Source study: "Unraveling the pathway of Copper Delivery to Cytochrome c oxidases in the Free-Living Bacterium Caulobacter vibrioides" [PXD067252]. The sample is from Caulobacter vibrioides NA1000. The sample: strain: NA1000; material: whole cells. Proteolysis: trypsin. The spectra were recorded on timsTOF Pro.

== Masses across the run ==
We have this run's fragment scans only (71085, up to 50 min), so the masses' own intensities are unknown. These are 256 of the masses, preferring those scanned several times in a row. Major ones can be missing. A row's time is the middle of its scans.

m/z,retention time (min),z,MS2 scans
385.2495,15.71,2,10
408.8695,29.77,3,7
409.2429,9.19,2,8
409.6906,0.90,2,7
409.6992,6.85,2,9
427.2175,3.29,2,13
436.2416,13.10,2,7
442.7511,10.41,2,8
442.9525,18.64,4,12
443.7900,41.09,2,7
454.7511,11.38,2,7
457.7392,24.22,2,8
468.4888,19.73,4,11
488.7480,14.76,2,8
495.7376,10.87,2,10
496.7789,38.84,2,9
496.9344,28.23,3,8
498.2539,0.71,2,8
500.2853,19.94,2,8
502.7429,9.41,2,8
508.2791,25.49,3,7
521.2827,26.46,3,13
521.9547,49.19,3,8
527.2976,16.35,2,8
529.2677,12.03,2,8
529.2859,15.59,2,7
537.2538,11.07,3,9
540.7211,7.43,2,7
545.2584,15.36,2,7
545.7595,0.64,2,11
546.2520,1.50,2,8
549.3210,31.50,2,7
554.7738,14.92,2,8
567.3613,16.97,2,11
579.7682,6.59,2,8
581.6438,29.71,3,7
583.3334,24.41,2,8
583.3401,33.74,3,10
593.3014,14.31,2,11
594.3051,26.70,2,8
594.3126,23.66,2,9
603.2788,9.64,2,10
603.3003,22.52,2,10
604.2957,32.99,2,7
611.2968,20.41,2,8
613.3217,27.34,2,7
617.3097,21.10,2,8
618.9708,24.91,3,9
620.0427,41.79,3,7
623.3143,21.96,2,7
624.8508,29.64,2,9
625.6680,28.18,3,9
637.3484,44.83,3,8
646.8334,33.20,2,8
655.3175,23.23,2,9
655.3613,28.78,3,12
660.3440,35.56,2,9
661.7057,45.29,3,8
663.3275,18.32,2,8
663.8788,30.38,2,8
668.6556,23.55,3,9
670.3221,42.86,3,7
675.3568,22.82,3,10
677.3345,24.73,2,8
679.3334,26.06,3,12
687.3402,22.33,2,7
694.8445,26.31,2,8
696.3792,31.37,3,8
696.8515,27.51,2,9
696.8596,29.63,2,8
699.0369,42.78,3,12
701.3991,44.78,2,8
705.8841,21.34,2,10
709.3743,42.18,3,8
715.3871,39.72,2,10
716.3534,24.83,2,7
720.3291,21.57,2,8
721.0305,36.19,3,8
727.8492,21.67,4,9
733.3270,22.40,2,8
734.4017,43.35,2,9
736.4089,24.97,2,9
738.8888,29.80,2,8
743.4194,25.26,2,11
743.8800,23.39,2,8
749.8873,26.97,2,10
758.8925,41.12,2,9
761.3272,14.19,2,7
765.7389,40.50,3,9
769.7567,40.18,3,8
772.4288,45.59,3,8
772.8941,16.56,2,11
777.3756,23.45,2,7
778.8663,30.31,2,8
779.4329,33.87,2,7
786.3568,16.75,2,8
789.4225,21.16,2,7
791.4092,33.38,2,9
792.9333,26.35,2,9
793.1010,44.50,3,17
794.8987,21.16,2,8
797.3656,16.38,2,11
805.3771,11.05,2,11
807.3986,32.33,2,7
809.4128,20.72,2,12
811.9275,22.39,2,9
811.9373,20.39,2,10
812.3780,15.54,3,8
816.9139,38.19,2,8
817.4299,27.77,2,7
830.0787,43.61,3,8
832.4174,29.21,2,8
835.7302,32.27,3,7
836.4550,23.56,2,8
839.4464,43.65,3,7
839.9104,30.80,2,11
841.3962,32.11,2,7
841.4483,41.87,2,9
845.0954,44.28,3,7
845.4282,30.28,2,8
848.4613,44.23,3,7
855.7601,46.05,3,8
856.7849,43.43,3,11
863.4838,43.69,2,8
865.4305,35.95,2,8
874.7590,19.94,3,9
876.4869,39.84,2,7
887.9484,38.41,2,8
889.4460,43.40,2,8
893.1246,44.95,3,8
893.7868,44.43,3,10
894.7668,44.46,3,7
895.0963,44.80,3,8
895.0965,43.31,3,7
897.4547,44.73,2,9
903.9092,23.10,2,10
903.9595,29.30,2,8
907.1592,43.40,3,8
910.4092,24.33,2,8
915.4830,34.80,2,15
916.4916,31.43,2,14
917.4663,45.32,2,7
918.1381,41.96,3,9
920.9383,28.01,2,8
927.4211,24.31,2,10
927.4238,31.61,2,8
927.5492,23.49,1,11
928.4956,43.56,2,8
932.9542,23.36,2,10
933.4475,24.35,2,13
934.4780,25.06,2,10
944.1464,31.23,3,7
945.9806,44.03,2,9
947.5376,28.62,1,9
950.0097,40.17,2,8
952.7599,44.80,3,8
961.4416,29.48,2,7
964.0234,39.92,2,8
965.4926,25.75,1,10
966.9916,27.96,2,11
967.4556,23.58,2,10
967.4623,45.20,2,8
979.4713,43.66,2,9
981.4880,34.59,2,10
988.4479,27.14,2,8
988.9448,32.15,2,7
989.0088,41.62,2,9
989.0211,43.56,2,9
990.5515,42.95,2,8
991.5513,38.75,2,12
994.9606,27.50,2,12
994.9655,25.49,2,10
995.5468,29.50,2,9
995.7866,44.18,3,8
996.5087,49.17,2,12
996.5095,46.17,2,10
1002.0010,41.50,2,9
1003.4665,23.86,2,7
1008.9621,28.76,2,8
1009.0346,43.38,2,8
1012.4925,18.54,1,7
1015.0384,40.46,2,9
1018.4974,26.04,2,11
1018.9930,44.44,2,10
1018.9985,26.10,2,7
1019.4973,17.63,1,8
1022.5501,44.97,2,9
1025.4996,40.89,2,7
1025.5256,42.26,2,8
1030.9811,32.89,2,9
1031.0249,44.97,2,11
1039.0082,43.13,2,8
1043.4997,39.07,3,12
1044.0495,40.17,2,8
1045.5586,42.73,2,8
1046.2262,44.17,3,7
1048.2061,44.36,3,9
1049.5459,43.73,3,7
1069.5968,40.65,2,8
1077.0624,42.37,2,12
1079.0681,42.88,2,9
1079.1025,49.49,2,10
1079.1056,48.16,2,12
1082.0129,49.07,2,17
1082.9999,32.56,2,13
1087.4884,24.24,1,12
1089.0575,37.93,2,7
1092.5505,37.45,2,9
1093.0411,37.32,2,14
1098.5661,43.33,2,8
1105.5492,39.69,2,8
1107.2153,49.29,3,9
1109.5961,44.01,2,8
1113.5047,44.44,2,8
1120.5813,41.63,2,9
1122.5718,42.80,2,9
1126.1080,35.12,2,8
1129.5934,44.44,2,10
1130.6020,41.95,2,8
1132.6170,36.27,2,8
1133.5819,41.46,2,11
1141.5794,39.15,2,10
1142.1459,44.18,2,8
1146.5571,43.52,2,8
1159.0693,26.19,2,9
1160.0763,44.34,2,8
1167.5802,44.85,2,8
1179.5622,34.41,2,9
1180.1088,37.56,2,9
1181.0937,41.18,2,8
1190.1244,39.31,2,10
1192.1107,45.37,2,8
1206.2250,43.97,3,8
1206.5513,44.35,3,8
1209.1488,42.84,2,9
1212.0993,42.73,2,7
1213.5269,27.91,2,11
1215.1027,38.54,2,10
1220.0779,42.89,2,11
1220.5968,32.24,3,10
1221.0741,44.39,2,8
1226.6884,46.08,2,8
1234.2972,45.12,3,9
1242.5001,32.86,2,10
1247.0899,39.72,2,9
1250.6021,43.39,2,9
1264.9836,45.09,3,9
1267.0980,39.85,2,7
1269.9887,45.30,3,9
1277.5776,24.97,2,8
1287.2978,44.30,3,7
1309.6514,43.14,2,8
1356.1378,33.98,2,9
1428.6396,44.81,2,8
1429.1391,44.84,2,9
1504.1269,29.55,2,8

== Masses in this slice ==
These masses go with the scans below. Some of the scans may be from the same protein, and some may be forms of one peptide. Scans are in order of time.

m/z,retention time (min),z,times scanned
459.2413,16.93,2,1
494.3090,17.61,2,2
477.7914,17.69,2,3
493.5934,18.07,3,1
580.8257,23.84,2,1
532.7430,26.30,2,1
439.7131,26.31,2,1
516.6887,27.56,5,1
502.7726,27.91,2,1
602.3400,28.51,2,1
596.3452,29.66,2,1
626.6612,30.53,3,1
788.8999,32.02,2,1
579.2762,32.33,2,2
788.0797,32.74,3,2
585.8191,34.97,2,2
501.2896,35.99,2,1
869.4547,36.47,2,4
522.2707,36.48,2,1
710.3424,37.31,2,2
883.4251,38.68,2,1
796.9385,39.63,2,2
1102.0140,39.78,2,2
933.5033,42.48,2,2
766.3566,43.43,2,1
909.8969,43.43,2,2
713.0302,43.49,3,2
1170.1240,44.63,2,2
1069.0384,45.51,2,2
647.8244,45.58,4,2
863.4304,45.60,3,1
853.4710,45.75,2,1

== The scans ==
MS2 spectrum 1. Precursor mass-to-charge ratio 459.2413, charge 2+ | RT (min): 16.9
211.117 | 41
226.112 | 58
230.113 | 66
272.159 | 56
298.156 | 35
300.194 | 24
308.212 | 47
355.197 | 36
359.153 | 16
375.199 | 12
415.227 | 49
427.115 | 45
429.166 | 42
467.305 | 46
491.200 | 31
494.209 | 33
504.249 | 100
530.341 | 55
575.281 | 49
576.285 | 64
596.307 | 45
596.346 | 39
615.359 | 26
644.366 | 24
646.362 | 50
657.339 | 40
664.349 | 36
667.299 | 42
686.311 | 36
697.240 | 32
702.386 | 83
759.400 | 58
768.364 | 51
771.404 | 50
Suggested sequence: SAALAEAER
Confidence in the match: fairly high
Source protein: Sensor protein DivL (divL, Q9RQQ9)
Fragment ions: y4 504.25; b3 230.11; y7 759.40; y5 575.28; b7-H2O 596.31; y3 375.20

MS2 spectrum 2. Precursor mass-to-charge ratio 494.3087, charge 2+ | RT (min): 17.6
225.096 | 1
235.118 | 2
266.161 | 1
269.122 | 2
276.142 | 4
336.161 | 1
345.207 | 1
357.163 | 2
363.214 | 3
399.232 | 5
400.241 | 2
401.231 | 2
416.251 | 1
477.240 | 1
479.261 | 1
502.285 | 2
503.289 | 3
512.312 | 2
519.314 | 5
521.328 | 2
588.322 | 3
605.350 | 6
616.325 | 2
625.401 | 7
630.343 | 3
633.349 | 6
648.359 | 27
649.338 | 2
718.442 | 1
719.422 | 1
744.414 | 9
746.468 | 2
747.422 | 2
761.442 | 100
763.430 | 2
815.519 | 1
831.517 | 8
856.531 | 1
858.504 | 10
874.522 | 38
Suggested sequence: LIKSRGSAR
Confidence in the match: medium
Source protein: Molecular chaperone DnaJ (CA606_02590, A0A290MGX9), if the peptide is right
Fragment ions: y7 761.44; y8 874.52; y7-NH3 744.41; y6 633.35; b7-NH3²⁺ 363.21; y6-NH3 616.33

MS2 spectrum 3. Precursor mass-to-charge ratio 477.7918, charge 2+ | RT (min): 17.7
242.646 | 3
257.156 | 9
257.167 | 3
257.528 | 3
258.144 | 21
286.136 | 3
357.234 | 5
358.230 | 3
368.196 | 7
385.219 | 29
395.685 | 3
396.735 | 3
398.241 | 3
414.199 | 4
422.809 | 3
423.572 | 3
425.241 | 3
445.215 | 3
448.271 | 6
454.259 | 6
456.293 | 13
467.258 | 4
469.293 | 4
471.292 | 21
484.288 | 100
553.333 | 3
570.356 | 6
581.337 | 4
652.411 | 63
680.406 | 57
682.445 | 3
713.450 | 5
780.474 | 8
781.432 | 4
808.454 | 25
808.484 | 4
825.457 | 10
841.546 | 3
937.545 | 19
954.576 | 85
Suggested sequence: RVEVPVQK
Confidence in the match: high
Source protein: Articulin (CCNA_00711, A0A0H3C5D9)
Fragment ions: b4 484.29; a6 652.41; b6 680.41; b3 385.22; b7 808.45; y4 471.29; y2-NH3 258.14; a4 456.29; y7-H2O 780.47; b3-NH3 368.20; y4-NH3 454.26; y5 570.36; b4-NH3 467.26; y7-NH3 781.43; b5 581.34; b4²⁺ 242.65; y5-NH3 553.33

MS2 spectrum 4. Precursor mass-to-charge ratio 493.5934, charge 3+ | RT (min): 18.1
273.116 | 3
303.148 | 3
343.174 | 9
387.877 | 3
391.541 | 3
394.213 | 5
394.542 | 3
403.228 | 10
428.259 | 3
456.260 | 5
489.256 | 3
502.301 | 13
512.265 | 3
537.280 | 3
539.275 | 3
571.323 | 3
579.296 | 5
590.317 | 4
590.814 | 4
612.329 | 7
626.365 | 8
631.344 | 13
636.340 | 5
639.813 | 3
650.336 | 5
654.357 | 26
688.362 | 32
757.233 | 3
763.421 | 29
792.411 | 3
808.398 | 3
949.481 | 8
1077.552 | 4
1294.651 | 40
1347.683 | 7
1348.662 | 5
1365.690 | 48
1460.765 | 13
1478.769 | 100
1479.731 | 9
Suggested sequence: LADRPTHGEVLDR
Confidence in the match: high
Source protein: Sensor protein DivL (divL, Q9RQQ9)
Fragment ions: precursor 1478.77; y12 1365.69; y11 1294.65; y6 688.36; b6 654.36; y5 631.34; y4 502.30; y3 403.23; internal ADR 343.17; a6 626.37; y12-H2O 1347.68; b4 456.26; y12-NH3 1348.66; b6-H2O 636.34; y10²⁺+i 590.81; y10²⁺ 590.32; a4 428.26; y7-NH3 808.40; y2-NH3 273.12; y9²⁺ 512.27

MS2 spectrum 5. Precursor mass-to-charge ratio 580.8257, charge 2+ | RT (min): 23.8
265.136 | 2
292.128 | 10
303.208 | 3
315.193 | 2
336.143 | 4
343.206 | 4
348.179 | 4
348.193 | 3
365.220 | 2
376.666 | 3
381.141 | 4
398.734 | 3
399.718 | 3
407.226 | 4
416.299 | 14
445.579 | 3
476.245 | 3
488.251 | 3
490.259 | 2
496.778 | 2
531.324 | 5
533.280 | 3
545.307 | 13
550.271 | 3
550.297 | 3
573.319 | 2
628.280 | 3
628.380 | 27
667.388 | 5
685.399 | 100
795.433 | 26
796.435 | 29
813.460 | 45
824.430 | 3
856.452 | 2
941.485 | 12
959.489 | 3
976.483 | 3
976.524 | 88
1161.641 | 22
Suggested sequence: ALYQGPDLKR
Confidence in the match: high
Source protein: histidine kinase (phyK, A0A0H3CDH4)
Fragment ions: y6 685.40; y8 976.52; y7 813.46; y7-NH3 796.44; y5 628.38; y3 416.30; y9²⁺ 545.31; internal YQ 292.13; y6-H2O 667.39; y4 531.32; y6²⁺ 343.21; y7²⁺ 407.23; b3 348.19; b4 476.25; y2 303.21; b5 533.28; y8-NH3 959.49

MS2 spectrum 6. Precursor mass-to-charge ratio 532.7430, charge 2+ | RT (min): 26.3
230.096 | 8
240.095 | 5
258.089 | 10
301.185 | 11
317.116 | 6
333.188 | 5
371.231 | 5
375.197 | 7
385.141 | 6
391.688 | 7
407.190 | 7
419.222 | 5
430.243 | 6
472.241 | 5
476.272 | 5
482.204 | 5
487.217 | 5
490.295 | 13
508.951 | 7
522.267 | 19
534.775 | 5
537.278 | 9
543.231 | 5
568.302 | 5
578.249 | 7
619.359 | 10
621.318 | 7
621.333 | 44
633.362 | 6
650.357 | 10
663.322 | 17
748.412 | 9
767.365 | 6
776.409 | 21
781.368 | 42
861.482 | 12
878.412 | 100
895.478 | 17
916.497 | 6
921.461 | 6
Suggested sequence: GEPC[Carbamidomethyl]VFEAR
Confidence in the match: high
Source protein: Sensor protein DivL (divL, Q9RQQ9)
Fragment ions: y7 878.41; y5 621.33; y6 781.37; y4 522.27; internal PC[Carbamidomethyl] 258.09; internal PC[Carbamidomethyl]-CO 230.10; y3 375.20; b5 543.23

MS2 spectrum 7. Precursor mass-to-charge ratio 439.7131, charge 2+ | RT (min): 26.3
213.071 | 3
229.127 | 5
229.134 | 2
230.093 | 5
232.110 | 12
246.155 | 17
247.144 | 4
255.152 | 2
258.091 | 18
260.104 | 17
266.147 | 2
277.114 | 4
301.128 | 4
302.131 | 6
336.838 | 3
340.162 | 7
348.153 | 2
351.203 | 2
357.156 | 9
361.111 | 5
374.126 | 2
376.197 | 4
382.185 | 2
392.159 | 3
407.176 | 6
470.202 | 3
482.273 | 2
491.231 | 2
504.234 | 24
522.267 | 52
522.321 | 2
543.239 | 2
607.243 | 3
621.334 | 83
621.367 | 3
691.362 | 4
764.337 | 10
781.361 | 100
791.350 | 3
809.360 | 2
Relative to scan 6, this peptide measures about 186.06 Da lighter. Shared peaks include scan 6's y4, y5 and y6.
Suggested sequence: PC[Carbamidomethyl]VFEAR
Confidence in the match: high
Source protein: Sensor protein DivL (divL, Q9RQQ9)
Fragment ions: y6 781.36; y5 621.33; y4 522.27; b4 504.23; b2 258.09; y2 246.16; internal C[Carbamidomethyl]V 260.10; internal C[Carbamidomethyl]V-CO 232.11; y6-NH3 764.34; b3 357.16; internal C[Carbamidomethyl]VF 407.18; y2-NH3 229.13; a2 230.09; internal VF 247.14; y6-H2O²⁺ 382.19; internal FEA 348.15

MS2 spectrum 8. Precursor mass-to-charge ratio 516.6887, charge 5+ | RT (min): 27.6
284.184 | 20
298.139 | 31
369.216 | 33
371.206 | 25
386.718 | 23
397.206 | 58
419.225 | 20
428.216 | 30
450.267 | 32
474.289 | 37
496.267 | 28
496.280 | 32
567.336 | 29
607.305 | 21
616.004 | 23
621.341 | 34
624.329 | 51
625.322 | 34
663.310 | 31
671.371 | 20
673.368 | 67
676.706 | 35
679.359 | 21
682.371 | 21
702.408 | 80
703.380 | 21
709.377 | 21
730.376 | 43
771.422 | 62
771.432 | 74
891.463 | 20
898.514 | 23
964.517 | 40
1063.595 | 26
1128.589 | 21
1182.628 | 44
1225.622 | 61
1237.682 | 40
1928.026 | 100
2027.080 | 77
Suggested sequence: VVEKPVYVDRPVPSDKPAEVVEK
Confidence in the match: low
Source protein: Articulin (CCNA_00711, A0A0H3C5D9), if the peptide is right
Fragment ions: y17 1928.03; y18 2027.08; y7 771.42; y21-NH3²⁺ 1182.63; y17²⁺ 964.52; y4 474.29; internal PAEVVE 625.32; internal PAEVV 496.28; y8²⁺ 450.27; internal PAE 298.14; internal PSDK 428.22; internal VDR 371.21

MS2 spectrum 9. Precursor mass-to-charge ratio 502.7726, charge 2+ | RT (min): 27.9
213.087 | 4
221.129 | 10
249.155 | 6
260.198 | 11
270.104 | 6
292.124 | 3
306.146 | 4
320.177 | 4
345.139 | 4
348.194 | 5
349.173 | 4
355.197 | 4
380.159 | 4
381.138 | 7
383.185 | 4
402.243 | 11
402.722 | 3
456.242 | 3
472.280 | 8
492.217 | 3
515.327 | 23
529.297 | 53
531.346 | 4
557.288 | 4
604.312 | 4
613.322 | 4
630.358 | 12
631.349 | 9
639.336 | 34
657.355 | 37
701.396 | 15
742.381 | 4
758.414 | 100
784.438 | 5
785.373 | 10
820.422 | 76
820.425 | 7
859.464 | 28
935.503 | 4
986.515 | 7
Compared with scan 5, this peptide measures about 156.11 Da lighter. Shared peaks include that scan's b3. Shifted by that mass: that scan's y3 to 260.20 (y2 here), y5 to 472.28 (y4 here), y6 to 529.30 (y5 here), y7 to 657.36 (y6 here), y8 to 820.42 (y7 here).
Suggested sequence: ALYQGPDLK
Confidence in the match: high
Source protein: histidine kinase (phyK, A0A0H3CDH4)
Fragment ions: y7 820.42; y5 529.30; y6 657.36; y6-H2O 639.34; y2 260.20; y4 472.28; b3 348.19; internal PD 213.09; y6-H2O²⁺ 320.18

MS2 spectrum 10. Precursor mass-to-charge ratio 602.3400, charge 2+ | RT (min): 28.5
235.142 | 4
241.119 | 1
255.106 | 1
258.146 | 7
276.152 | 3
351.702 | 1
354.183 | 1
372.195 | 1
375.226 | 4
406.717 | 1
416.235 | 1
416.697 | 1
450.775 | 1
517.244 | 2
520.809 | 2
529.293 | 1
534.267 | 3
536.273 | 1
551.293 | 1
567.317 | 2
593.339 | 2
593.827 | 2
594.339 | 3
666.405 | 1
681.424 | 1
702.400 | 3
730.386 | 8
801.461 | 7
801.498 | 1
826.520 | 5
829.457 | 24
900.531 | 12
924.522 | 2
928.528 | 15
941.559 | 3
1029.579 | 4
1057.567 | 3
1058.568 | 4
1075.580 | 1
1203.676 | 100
Suggested sequence: YVDRPVVVEK
Confidence in the match: high
Source protein: Articulin (CCNA_00711, A0A0H3C5D9)
Fragment ions: precursor 1203.68; b7 829.46; b8 928.53; a8 900.53; b6 730.39; y2-H2O 258.15; a7 801.46; y7 826.52; a9 1029.58; b9+i 1058.57; y3 375.23; a2 235.14; b9 1057.57; b4 534.27; y8 941.56; y2 276.15; y9²⁺ 520.81; y8-NH3 924.52; precursor-NH3²⁺ 593.83; precursor-H2O²⁺ 593.34; b4-NH3 517.24; b7-NH3²⁺ 406.72; b9²⁺ 529.29

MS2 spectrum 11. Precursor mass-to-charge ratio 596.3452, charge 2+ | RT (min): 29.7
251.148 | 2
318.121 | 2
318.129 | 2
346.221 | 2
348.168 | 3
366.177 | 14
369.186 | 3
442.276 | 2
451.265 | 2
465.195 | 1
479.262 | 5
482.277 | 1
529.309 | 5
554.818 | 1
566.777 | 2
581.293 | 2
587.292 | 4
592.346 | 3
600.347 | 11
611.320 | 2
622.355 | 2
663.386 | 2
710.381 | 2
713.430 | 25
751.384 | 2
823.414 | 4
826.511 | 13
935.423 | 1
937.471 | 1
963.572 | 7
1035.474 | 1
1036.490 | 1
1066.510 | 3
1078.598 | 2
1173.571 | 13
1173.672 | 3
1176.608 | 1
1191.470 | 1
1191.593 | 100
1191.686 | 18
Suggested sequence: LDHILASPGLR
Confidence in the match: high
Source protein: Exodeoxyribonuclease III (CCNA_03821, A0A0H3CG43)
Fragment ions: y7 713.43; precursor 1191.69; b3 366.18; y8 826.51; y6 600.35; y9 963.57; b4 479.26; y5 529.31; b5 592.35; b3-H2O 348.17; y4 442.28; a4 451.27; y10 1078.60; b6 663.39

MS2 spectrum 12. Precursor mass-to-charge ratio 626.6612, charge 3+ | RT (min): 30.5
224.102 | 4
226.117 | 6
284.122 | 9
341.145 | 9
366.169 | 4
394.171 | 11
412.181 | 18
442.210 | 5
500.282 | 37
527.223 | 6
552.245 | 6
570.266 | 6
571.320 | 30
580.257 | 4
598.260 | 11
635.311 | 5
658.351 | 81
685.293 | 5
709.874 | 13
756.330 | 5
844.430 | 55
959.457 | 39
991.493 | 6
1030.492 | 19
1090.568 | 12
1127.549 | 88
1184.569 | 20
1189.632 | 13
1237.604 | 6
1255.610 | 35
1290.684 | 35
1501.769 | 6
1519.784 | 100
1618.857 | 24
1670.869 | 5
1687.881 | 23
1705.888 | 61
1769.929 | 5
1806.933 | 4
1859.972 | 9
Suggested sequence: ATSVTQTVVAERPFTDR
Confidence in the match: high
Source protein: Periplasmic multidrug efflux lipoprotein (CCNA_01261, A0A0H3C6X3)
Fragment ions: y13 1519.78; y15 1705.89; y11 1290.68; y14 1618.86; y15-H2O 1687.88; y12²⁺ 709.87; y10 1189.63; y9 1090.57; y8 991.49; y13-H2O 1501.77; y5 635.31; y16 1806.93

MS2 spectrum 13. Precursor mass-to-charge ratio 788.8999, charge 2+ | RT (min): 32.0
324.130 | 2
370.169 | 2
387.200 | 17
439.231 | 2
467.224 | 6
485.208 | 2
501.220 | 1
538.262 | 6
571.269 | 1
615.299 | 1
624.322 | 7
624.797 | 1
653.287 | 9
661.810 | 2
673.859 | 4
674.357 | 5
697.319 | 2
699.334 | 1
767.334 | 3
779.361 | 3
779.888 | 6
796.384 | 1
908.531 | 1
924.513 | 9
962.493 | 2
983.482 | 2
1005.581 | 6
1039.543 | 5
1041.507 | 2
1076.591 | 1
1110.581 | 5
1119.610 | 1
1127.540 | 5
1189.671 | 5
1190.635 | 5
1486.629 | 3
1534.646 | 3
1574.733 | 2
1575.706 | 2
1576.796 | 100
Suggested sequence: TEVHADPLVIDPDR
Confidence in the match: high
Source protein: histidine kinase (phyK, A0A0H3CDH4)
Fragment ions: precursor 1576.80; y3 387.20; b6 653.29; y8 924.51; y11²⁺ 624.32; b5 538.26; precursor-H2O²⁺ 779.89; b4 467.22; y12²⁺+i 674.36; y10 1110.58; y9 1039.54; y12²⁺ 673.86; a4 439.23; b9 962.49; y3-NH3 370.17; internal HAD 324.13

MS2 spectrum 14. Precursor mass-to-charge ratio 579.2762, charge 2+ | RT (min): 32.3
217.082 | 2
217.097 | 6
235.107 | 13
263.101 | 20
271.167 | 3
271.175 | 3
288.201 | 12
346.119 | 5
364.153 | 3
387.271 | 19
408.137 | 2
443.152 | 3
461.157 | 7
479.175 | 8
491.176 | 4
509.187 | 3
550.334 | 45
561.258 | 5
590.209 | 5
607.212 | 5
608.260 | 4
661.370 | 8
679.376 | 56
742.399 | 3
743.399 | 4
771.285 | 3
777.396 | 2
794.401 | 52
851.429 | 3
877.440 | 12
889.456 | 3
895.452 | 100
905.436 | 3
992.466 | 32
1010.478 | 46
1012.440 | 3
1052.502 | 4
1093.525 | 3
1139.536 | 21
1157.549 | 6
Suggested sequence: FDTDEYVIR
Confidence in the match: high
Source protein: Peptidoglycan-associated lipoprotein (pal, A0A0H3CC28)
Fragment ions: y7 895.45; y5 679.38; y6 794.40; y8 1010.48; y4 550.33; y8-H2O 992.47; b2 263.10; y3 387.27; a2 235.11; y7-H2O 877.44; y2 288.20; y5-H2O 661.37; b4 479.18; precursor 1157.55; b5-H2O 590.21; y2-NH3 271.18; b6 771.29; b3 364.15; internal TDEY 509.19; internal DEY 408.14; internal DT 217.08

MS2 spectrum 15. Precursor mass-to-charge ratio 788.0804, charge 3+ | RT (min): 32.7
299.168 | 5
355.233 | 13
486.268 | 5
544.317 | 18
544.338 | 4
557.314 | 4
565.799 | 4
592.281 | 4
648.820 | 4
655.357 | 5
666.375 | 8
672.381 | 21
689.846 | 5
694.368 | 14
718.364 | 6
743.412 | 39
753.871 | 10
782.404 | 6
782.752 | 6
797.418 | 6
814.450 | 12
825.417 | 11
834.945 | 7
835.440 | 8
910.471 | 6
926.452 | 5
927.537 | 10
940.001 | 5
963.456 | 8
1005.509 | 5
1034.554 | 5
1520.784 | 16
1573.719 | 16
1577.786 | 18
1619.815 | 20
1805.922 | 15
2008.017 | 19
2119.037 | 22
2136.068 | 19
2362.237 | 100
Suggested sequence: LIQMAHPDKGGTEGLAAQLNAAR
Confidence in the match: high
Source protein: Molecular chaperone DnaJ (CA606_02590, A0A290MGX9)
Fragment ions: precursor 2362.24; y7 743.41; y21-NH3 2119.04; y6 672.38; b16 1619.82; y21 2136.07; y20 2008.02; y5 544.32; y18 1805.92; b6 694.37; b3 355.23; y8 814.45; y9 927.54; y17²⁺+i 835.44; a6 666.38; y17²⁺ 834.95; b14²⁺ 718.36; y8-NH3 797.42; precursor-NH3³⁺ 782.40; y6-NH3 655.36; b13²⁺ 689.85; b9 1034.55; b4 486.27; b5 557.31; b11-H2O²⁺ 565.80

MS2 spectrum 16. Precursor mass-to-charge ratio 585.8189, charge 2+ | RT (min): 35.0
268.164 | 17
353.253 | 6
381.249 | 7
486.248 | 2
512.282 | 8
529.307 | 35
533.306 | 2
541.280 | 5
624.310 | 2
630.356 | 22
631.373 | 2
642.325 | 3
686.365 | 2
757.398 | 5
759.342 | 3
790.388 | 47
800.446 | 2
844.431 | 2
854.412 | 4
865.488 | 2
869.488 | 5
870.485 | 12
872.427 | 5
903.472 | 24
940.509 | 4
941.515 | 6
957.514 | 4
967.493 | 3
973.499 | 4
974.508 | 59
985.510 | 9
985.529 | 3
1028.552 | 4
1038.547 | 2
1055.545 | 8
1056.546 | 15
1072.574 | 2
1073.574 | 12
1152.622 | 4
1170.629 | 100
Suggested sequence: unknown

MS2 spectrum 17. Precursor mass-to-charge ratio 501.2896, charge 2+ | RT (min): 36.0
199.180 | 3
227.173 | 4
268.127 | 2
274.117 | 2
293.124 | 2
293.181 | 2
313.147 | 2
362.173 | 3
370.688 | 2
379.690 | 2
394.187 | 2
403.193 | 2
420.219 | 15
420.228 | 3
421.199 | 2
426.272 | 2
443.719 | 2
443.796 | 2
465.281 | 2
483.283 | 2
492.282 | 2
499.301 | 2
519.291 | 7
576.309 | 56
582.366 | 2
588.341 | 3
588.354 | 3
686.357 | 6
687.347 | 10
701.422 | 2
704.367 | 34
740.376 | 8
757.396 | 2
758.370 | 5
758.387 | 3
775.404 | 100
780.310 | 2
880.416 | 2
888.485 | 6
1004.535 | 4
Suggested sequence: LIAQGVSSAR
Confidence in the match: high
Source protein: Peptidoglycan-associated lipoprotein (pal, A0A0H3CC28)
Fragment ions: y8 775.40; y6 576.31; y7 704.37; y4 420.22; y7-NH3 687.35; y5 519.29; y9 888.49; y7-H2O 686.36; b2 227.17; y8-NH3 758.39; a2 199.18; b4 426.27; y8-H2O 757.40; precursor-H2O²⁺ 492.28; b6 582.37; y8-NH3²⁺ 379.69; b5-H2O 465.28; y4-NH3 403.19

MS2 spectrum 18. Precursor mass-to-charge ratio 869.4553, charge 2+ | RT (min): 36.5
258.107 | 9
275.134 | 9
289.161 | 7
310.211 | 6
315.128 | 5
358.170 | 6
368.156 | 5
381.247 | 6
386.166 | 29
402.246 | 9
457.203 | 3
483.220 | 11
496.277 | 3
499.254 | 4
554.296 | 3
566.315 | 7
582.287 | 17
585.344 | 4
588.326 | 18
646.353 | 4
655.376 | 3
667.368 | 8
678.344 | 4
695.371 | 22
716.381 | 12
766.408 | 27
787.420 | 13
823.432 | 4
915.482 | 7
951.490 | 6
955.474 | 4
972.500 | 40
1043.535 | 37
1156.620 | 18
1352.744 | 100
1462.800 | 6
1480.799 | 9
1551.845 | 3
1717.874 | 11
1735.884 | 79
Suggested sequence: ADAQPVLAGQAQWLNR
Confidence in the match: high
Source protein: Peptidoglycan-associated lipoprotein (pal, A0A0H3CC28)
Fragment ions: y12 1352.74; y8 972.50; y9 1043.54; b4 386.17; b8 766.41; b7 695.37; y4 588.33; y10 1156.62; b6 582.29; y6 787.42; y5 716.38; b5 483.22; y13 1480.80; y3 402.25; b3 258.11; y7 915.48; y2 289.16; internal PVL 310.21; a4 358.17; internal PVLA 381.25; b10 951.49; internal DAQ 315.13; b4-H2O 368.16; b7-NH3 678.34; y8-NH3 955.47; b9 823.43; y14 1551.85; a6 554.30

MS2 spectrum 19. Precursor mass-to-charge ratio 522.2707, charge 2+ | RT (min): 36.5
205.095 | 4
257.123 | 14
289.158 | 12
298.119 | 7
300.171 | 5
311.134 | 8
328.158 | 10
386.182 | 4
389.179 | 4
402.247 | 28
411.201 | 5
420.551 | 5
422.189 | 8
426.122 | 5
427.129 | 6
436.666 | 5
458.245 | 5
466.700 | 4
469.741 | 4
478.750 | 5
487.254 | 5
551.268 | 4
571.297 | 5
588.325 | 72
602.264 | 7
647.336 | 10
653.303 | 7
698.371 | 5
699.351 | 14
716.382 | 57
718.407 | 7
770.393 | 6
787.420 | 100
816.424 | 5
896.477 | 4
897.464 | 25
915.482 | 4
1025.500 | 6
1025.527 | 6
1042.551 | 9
Compared with scan 18, this peptide measures about 694.37 Da lighter. The peaks in common include that scan's y2, y3, y4, y5, y6 and y7. Moved by the same mass: scan 18's b10 to 257.12 (b3 here).
Suggested sequence: AGQAQWLNR
Confidence in the match: high
Source protein: Peptidoglycan-associated lipoprotein (pal, A0A0H3CC28)
Fragment ions: y6 787.42; y4 588.33; y5 716.38; y3 402.25; b3 257.12; y5-NH3 699.35; y2 289.16; b4 328.16; b4-NH3 311.13; y6-NH3 770.39; y4-NH3 571.30; internal WL 300.17; y7²⁺ 458.25; y7 915.48; internal AQW 386.18

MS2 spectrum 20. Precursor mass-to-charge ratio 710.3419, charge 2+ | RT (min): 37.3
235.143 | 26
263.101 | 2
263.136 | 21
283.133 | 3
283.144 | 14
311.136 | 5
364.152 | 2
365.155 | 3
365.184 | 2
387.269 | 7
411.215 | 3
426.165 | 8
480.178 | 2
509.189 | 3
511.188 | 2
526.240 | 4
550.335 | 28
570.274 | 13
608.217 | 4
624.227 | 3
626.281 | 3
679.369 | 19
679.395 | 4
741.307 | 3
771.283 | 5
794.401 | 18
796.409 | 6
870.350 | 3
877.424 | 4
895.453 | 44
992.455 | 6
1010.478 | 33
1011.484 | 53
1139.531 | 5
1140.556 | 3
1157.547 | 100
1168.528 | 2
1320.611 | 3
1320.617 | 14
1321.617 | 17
Relative to scan 14, this peptide measures about 262.13 Da heavier. Recurring here: scan 14's y3, y4, y6, y7 and y8. Moved by the same mass: scan 14's b3 to 626.28 (b5 here), b4 to 741.31 (b6 here).
Suggested sequence: VYFDTDEYVIR
Confidence in the match: high
Source protein: Peptidoglycan-associated lipoprotein (pal, A0A0H3CC28)
Fragment ions: y9 1157.55; y7 895.45; y8 1010.48; y4 550.34; a2 235.14; b2 263.14; y6 794.40; internal YF-CO 283.14; y9-H2O²⁺ 570.27; internal YFD 426.17; y3 387.27; internal YF 311.14; y9-H2O 1139.53; b6 741.31; y10 1320.61; b7 870.35; internal TDEY 509.19; b5 626.28; internal FD 263.10; internal FDT 364.15

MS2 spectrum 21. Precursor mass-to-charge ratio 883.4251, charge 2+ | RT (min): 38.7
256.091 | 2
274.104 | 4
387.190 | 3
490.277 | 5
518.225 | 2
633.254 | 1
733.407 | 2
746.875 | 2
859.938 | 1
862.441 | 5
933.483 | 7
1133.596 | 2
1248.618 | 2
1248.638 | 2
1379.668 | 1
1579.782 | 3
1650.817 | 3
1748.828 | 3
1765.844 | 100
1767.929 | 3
Suggested sequence: DASLMDSLAEKDALMR
Confidence in the match: high
Source protein: histidine kinase (phyK, A0A0H3CDH4)
Fragment ions: precursor 1765.84; y8 933.48; y7 862.44; y4 490.28; b3 274.10; b4 387.19; y15 1650.82; y14 1579.78; b5 518.23; y10 1133.60; y13²⁺ 746.88; y6 733.41; b3-H2O 256.09; y11 1248.62; b6 633.25; y12 1379.67

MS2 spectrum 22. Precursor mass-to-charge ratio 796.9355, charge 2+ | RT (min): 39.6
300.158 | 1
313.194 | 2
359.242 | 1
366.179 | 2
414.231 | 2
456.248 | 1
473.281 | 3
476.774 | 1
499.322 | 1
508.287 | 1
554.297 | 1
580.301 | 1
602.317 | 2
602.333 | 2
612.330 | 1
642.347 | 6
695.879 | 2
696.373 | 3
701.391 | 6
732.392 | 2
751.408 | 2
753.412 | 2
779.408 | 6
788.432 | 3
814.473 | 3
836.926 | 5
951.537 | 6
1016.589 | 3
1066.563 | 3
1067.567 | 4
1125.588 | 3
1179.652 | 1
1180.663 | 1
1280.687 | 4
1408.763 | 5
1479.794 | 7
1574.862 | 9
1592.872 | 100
Suggested sequence: LAQTLDHLVENALR
Confidence in the match: fairly high
Source protein: Sensor protein DivL (divL, Q9RQQ9)
Fragment ions: precursor 1592.87; y13 1479.79; y6 701.39; y8 951.54; b6 642.35; b7 779.41; y12 1408.76; y11 1280.69; y7 814.47; y12-NH3²⁺ 696.37; y9 1066.56; y4 473.28; precursor-NH3²⁺ 788.43; internal LDH 366.18; b4 414.23; y12-H2O²⁺ 695.88; y5 602.33; a7 751.41; y3 359.24; y10+i 1180.66; y10 1179.65; y4-NH3 456.25

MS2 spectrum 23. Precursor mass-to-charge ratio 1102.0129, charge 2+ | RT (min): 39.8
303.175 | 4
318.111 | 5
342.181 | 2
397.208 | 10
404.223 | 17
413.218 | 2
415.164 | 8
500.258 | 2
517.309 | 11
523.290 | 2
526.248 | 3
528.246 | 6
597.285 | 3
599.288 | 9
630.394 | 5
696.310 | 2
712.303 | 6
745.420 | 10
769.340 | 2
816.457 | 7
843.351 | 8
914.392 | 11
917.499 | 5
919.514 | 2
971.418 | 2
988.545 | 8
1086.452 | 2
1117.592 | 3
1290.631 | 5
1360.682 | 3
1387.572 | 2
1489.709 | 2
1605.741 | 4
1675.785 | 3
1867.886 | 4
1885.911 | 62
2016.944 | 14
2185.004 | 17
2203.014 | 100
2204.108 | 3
Suggested sequence: DAMPIADEAGDEATADLLTQR
Confidence in the match: high
Source protein: Non-specific DNA-binding protein Dps/iron-binding ferritin-like antioxidant protein/ferroxidase (CCNA_02966, A0A0H3CBW7)
Fragment ions: precursor 2203.01; y18 1885.91; y3 404.22; y19 2016.94; y4 517.31; b9 914.39; y6 745.42; internal PIAD 397.21; b6 599.29; y9 988.55; b8 843.35; b4 415.16; y7 816.46; b5 528.25; y8 917.50; y5 630.39; b3 318.11; y2 303.18; y18-H2O 1867.89; internal PIADE 526.25; y10 1117.59; y13 1360.68; internal PIADEA 597.29; y16 1675.79; internal AMPI 413.22; b11 1086.45; b10 971.42; b14 1387.57; b7-H2O 696.31; y14 1489.71

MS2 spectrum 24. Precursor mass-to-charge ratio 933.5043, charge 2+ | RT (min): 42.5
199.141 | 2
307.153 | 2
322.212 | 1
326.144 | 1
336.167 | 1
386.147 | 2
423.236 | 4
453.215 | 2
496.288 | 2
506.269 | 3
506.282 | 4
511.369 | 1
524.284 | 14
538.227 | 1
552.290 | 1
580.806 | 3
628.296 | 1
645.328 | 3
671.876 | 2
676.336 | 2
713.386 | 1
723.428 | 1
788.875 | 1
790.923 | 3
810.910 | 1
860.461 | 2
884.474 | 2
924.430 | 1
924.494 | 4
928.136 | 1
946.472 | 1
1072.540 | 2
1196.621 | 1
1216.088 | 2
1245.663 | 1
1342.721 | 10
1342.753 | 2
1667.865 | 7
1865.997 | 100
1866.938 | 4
Suggested sequence: VVSHTPPELEAFDALIK
Confidence in the match: fairly high
Source protein: Exodeoxyribonuclease III (CCNA_03821, A0A0H3CG43)
Fragment ions: precursor 1866.00; b5 524.28; y12 1342.72; y15 1667.87; precursor-H2O²⁺ 924.49; b4 423.24; b12-H2O²⁺ 645.33; b5-H2O 506.27; b11²⁺ 580.81; y14²⁺ 790.92; a5 496.29; b2 199.14; y12²⁺ 671.88; b16²⁺ 860.46; internal HTP 336.17; y11 1245.66; internal SHT 326.14; y13-H2O²⁺ 713.39

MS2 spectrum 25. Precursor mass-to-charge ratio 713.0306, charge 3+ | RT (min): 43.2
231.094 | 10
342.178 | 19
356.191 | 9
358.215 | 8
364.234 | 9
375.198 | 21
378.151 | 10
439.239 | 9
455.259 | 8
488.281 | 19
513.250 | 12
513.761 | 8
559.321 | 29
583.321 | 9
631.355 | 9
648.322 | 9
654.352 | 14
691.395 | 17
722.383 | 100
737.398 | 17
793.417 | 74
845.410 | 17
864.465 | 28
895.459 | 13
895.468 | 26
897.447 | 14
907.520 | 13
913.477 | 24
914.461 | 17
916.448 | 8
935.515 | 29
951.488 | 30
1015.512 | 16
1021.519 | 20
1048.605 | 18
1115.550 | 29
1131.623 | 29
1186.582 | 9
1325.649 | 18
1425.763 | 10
Suggested sequence: VGGQLGAATASMAASAAYALEAR
Confidence in the match: high
Source protein: TspO protein (CCNA_03369, A0A0H3CEQ4)
Fragment ions: y6 722.38; y7 793.42; y9 951.49; b13 1115.55; y5 559.32; y8 864.47; b11 913.48; y3 375.20; y4 488.28; b4 342.18; b9-H2O 737.40; b8 654.35; b11-H2O 895.46; b14 1186.58; internal GGQL 356.19; b7 583.32; b5 455.26

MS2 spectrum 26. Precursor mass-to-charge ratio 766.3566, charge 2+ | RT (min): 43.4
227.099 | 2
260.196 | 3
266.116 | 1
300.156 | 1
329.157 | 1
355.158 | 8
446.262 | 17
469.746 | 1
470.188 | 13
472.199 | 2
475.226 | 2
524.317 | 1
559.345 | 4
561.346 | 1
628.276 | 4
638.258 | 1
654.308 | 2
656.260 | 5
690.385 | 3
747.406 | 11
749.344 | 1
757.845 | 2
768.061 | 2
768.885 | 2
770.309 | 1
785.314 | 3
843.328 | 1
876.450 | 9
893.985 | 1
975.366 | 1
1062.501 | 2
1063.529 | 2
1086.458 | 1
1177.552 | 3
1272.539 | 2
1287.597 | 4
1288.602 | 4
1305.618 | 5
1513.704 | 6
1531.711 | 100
Suggested sequence: PEQDWEGMIGELK
Confidence in the match: high
Source protein: Non-specific DNA-binding protein Dps/iron-binding ferritin-like antioxidant protein/ferroxidase (CCNA_02966, A0A0H3CBW7)
Fragment ions: precursor 1531.71; y4 446.26; b4 470.19; y7 747.41; y8 876.45; b3 355.16; b5 656.26; y11 1305.62; y11-NH3 1288.60; y11-H2O 1287.60; a5 628.28; y5 559.35; b6 785.31; y10 1177.55; y6 690.39; y2 260.20; precursor-NH3²⁺ 757.85; b11 1272.54; b2 227.10; internal IGE 300.16; b9 1086.46; b5-H2O 638.26

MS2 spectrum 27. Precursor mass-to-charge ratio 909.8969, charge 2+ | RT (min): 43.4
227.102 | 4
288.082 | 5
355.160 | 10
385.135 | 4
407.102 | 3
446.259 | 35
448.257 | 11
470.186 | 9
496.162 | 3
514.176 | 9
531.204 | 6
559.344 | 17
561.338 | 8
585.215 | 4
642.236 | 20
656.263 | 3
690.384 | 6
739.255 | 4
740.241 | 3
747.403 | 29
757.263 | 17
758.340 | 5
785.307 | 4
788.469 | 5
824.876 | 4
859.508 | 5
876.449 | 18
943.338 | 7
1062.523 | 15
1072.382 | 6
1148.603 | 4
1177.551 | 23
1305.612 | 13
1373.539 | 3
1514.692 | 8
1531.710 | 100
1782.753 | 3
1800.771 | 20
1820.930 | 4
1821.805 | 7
Against scan 26, the neutral mass is about 287.08 Da heavier. Recurring here: that scan's y4, y5, y6, y7, y8, y10 and y11. Moved by the same mass: scan 26's b2 to 514.18 (b5 here), b3 to 642.24 (b6 here), b4 to 757.26 (b7 here), b5 to 943.34 (b8 here), b6 to 1072.38 (b9 here).
Suggested sequence: DGDPEQDWEGMIGELK
Confidence in the match: high
Source protein: Non-specific DNA-binding protein Dps/iron-binding ferritin-like antioxidant protein/ferroxidase (CCNA_02966, A0A0H3CBW7)
Fragment ions: y13 1531.71; y4 446.26; y7 747.40; y10 1177.55; b6 642.24; y8 876.45; y5 559.34; b7 757.26; y9 1062.52; y11 1305.61; internal PEQ 355.16; b5 514.18; internal DPEQ 470.19; y13-NH3 1514.69; b8 943.34; b9 1072.38; y6 690.38; b3 288.08; b4 385.14; internal PE 227.10; b7-H2O 739.26; internal PEQDWE 785.31; b5-H2O 496.16; b12 1373.54; b7-NH3 740.24; internal PEQDW 656.26
Likely also present: MDC[Carbamidomethyl]SSSSAMANLIGIMK, charge 2, m/z 908.41; its peaks: b3 407.10; y4 448.26; y5 561.34; y7 788.47; y8 859.51

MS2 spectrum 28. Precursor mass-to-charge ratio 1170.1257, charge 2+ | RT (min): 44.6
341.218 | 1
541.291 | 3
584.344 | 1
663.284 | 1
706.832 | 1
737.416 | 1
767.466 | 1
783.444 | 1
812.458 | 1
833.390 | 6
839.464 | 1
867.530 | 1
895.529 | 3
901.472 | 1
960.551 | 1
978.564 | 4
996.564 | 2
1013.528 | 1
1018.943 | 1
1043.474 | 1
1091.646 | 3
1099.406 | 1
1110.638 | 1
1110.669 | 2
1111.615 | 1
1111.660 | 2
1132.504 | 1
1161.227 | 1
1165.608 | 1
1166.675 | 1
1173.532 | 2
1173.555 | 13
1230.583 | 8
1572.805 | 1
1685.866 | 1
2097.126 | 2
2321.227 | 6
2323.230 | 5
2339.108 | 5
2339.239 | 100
Suggested sequence: IEAAGVLLQTLGPGSVGLEC[Carbamidomethyl]AQR
Confidence in the match: high
Source protein: histidine kinase (phyK, A0A0H3CDH4)
Fragment ions: precursor 2339.24; y11 1173.56; y12 1230.58; y7 833.39; b10-H2O 978.56; b9 895.53; b11-H2O 1091.65; b6 541.29; y21 2097.13; b10 996.56; y20²⁺ 1013.53; internal AGVL 341.22; b12 1166.68; y15 1572.81; y16 1685.87; b8 767.47; y5 663.28; a9 867.53

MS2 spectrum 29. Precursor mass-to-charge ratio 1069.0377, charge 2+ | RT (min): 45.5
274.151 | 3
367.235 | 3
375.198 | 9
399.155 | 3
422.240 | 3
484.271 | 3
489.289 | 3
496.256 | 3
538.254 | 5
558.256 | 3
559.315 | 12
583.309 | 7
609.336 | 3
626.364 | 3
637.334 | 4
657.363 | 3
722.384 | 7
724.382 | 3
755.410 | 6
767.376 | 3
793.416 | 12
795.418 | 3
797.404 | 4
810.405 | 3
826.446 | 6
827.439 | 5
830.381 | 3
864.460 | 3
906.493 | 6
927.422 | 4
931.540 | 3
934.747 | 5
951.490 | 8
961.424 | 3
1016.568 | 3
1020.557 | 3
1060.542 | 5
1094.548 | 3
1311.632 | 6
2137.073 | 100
The same neutral mass as scan 25, in a different charge state, but 2 min later. Shared peaks include scan 25's b7, y3, y5, y6, y7, y8 and y9.
Suggested sequence: VGGQLGAATASMAASAAYALEAR
Confidence in the match: fairly high
Source protein: TspO protein (CCNA_03369, A0A0H3CEQ4)
Fragment ions: precursor 2137.07; y7 793.42; y5 559.32; y3 375.20; y9 951.49; b7 583.31; y6 722.38; b9 755.41; b10 826.45; y13 1311.63; precursor-NH3²⁺ 1060.54; b8-NH3 637.33; y8 864.46

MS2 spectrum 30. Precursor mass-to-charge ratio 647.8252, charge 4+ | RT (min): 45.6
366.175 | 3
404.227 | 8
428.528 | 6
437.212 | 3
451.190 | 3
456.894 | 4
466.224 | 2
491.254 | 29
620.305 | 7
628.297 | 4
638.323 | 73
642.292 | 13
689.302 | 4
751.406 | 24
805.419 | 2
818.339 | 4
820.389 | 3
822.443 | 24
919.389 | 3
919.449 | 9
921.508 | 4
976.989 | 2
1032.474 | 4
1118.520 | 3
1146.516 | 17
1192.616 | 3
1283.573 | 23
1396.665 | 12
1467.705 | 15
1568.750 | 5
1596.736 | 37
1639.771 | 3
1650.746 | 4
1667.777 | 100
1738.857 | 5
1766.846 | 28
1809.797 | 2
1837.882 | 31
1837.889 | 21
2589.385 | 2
Suggested sequence: HVEAHDETLNHIAEAVAIFSQTR
Confidence in the match: high
Source protein: Sensor protein DivL (divL, Q9RQQ9)
Fragment ions: b15 1667.78; y5 638.32; b14 1596.74; b17 1837.88; y4 491.25; b16 1766.85; y6 751.41; y7 822.44; b11 1283.57; b10 1146.52; b13 1467.71; b11²⁺ 642.29; b12 1396.67; b17²⁺ 919.45; y3 404.23; y5-H2O 620.31; b11³⁺ 428.53; a16 1738.86; a14 1568.75; b6 689.30; b15-NH3 1650.75; y8 921.51; b7 818.34; b9 1032.47; a10 1118.52; y11 1192.62; b8-H2O²⁺ 451.19; b8 919.39; b4 437.21; b3 366.18; a15 1639.77; b12³⁺ 466.22; y7-NH3 805.42

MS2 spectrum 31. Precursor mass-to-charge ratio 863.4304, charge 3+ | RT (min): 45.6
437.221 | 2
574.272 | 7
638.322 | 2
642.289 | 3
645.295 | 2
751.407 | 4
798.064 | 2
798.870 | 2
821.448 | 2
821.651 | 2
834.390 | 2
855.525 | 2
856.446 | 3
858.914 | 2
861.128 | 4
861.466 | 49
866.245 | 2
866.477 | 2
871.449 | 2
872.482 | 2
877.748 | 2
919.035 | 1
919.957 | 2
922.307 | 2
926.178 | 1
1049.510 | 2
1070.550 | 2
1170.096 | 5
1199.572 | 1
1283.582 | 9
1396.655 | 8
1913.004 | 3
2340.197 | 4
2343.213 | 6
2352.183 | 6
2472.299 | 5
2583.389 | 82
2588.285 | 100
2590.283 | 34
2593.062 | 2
Same neutral mass as scan 30, at another charge and at about the same time. Recurring here: that scan's b11, b11²⁺, b12, y5 and y6.
Suggested sequence: HVEAHDETLNHIAEAVAIFSQTR
Confidence in the match: fairly high
Source protein: Sensor protein DivL (divL, Q9RQQ9)
Fragment ions: precursor 2588.29; b11 1283.58; b12 1396.66; b5 574.27; y6 751.41; b11²⁺ 642.29; y5 638.32; b15²⁺ 834.39; b19²⁺ 1049.51; b14²⁺ 798.87

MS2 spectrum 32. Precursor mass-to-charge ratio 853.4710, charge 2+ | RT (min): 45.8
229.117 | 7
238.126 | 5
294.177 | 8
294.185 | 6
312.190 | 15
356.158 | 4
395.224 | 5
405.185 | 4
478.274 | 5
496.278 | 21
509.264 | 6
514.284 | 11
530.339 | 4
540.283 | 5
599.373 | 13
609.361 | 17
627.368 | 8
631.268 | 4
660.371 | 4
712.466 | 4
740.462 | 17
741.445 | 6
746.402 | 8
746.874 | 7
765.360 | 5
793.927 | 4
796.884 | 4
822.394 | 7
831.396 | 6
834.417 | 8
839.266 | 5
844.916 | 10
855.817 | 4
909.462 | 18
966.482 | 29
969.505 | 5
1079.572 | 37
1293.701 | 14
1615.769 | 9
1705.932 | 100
Suggested sequence: TPLTTIIGYSELLER
Confidence in the match: high
Source protein: Sensor protein DivL (divL, Q9RQQ9)
Fragment ions: precursor 1705.93; y9 1079.57; y8 966.48; b5-H2O 496.28; y7 909.46; b6-H2O 609.36; b7 740.46; b3 312.19; y11 1293.70; a6 599.37; b5 514.28; y6 746.40; b6 627.37; b3-H2O 294.19; b4-H2O 395.22; y9²⁺ 540.28; y14-H2O²⁺ 793.93

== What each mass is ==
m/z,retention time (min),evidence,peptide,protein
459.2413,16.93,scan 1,SAALAEAER,divL
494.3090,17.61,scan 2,LIKSRGSAR (uncertain),"Molecular chaperone DnaJ (A0A290MGX9), if the peptide is right"
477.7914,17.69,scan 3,RVEVPVQK,Articulin (A0A0H3C5D9)
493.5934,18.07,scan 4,LADRPTHGEVLDR,divL
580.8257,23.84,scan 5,ALYQGPDLKR,phyK
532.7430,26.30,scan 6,GEPC[Carbamidomethyl]VFEAR,divL
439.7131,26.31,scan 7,PC[Carbamidomethyl]VFEAR,divL
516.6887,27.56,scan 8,VVEKPVYVDRPVPSDKPAEVVEK (uncertain),"Articulin (A0A0H3C5D9), if the peptide is right"
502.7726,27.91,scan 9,ALYQGPDLK,phyK
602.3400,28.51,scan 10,YVDRPVVVEK,Articulin (A0A0H3C5D9)
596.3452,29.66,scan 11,LDHILASPGLR,Exodeoxyribonuclease III (A0A0H3CG43)
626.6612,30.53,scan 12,ATSVTQTVVAERPFTDR,Periplasmic multidrug efflux lipoprotein (A0A0H3C6X3)
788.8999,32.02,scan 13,TEVHADPLVIDPDR,phyK
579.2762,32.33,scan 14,FDTDEYVIR,pal
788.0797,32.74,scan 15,LIQMAHPDKGGTEGLAAQLNAAR,Molecular chaperone DnaJ (A0A290MGX9)
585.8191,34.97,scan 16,unassigned,-
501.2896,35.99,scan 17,LIAQGVSSAR,pal
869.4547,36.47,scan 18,ADAQPVLAGQAQWLNR,pal
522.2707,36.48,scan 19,AGQAQWLNR,pal
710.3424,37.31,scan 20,VYFDTDEYVIR,pal
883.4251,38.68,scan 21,DASLMDSLAEKDALMR,phyK
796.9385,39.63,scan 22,LAQTLDHLVENALR,divL
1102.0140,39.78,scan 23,DAMPIADEAGDEATADLLTQR,Non-specific DNA-binding protein Dps/iron-binding ferritin-like antioxidant protein/ferroxidase (A0A0H3CBW7)
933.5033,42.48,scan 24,VVSHTPPELEAFDALIK,Exodeoxyribonuclease III (A0A0H3CG43)
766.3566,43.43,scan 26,PEQDWEGMIGELK,Non-specific DNA-binding protein Dps/iron-binding ferritin-like antioxidant protein/ferroxidase (A0A0H3CBW7)
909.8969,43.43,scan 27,DGDPEQDWEGMIGELK,Non-specific DNA-binding protein Dps/iron-binding ferritin-like antioxidant protein/ferroxidase (A0A0H3CBW7)
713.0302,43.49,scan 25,VGGQLGAATASMAASAAYALEAR,TspO protein (A0A0H3CEQ4)
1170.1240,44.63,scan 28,IEAAGVLLQTLGPGSVGLEC[Carbamidomethyl]AQR,phyK
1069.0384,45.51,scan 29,VGGQLGAATASMAASAAYALEAR,TspO protein (A0A0H3CEQ4)
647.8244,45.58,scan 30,HVEAHDETLNHIAEAVAIFSQTR,divL
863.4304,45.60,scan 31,HVEAHDETLNHIAEAVAIFSQTR,divL
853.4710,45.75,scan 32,TPLTTIIGYSELLER,divL

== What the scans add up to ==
- Scans 1, 4, 6, 7, 22, 30, 31 and 32: 7 peptides of Sensor protein DivL (divL, Q9RQQ9). These scans cover residues 118-126, 274-296, 316-328, 531-539, 554-568 and 657-670 of its 769 residues.
- Scans 3 and 10: 2 peptides of Articulin (CCNA_00711, A0A0H3C5D9). These scans cover residues 53-62 and 155-162 of its 366 residues. Scan 8 may belong here too.
- Scans 5, 9, 13, 21 and 28: 5 peptides of histidine kinase (phyK, A0A0H3CDH4). These scans cover residues 68-90, 352-367, 416-425 and 455-468 of its 567 residues.
- Scans 11 and 24: 2 peptides of Exodeoxyribonuclease III (CCNA_03821, A0A0H3CG43). These scans cover residues 169-185 and 223-233 of its 268 residues.
- Scans 14, 17, 18, 19 and 20: 5 peptides of Peptidoglycan-associated lipoprotein (pal, A0A0H3CC28). These scans cover residues 81-107 and 143-152 of its 188 residues.
- Scans 23, 26 and 27: 3 peptides of Non-specific DNA-binding protein Dps/iron-binding ferritin-like antioxidant protein/ferroxidase (CCNA_02966, A0A0H3CBW7). These scans cover residues 94-109 and 121-141 of its 159 residues.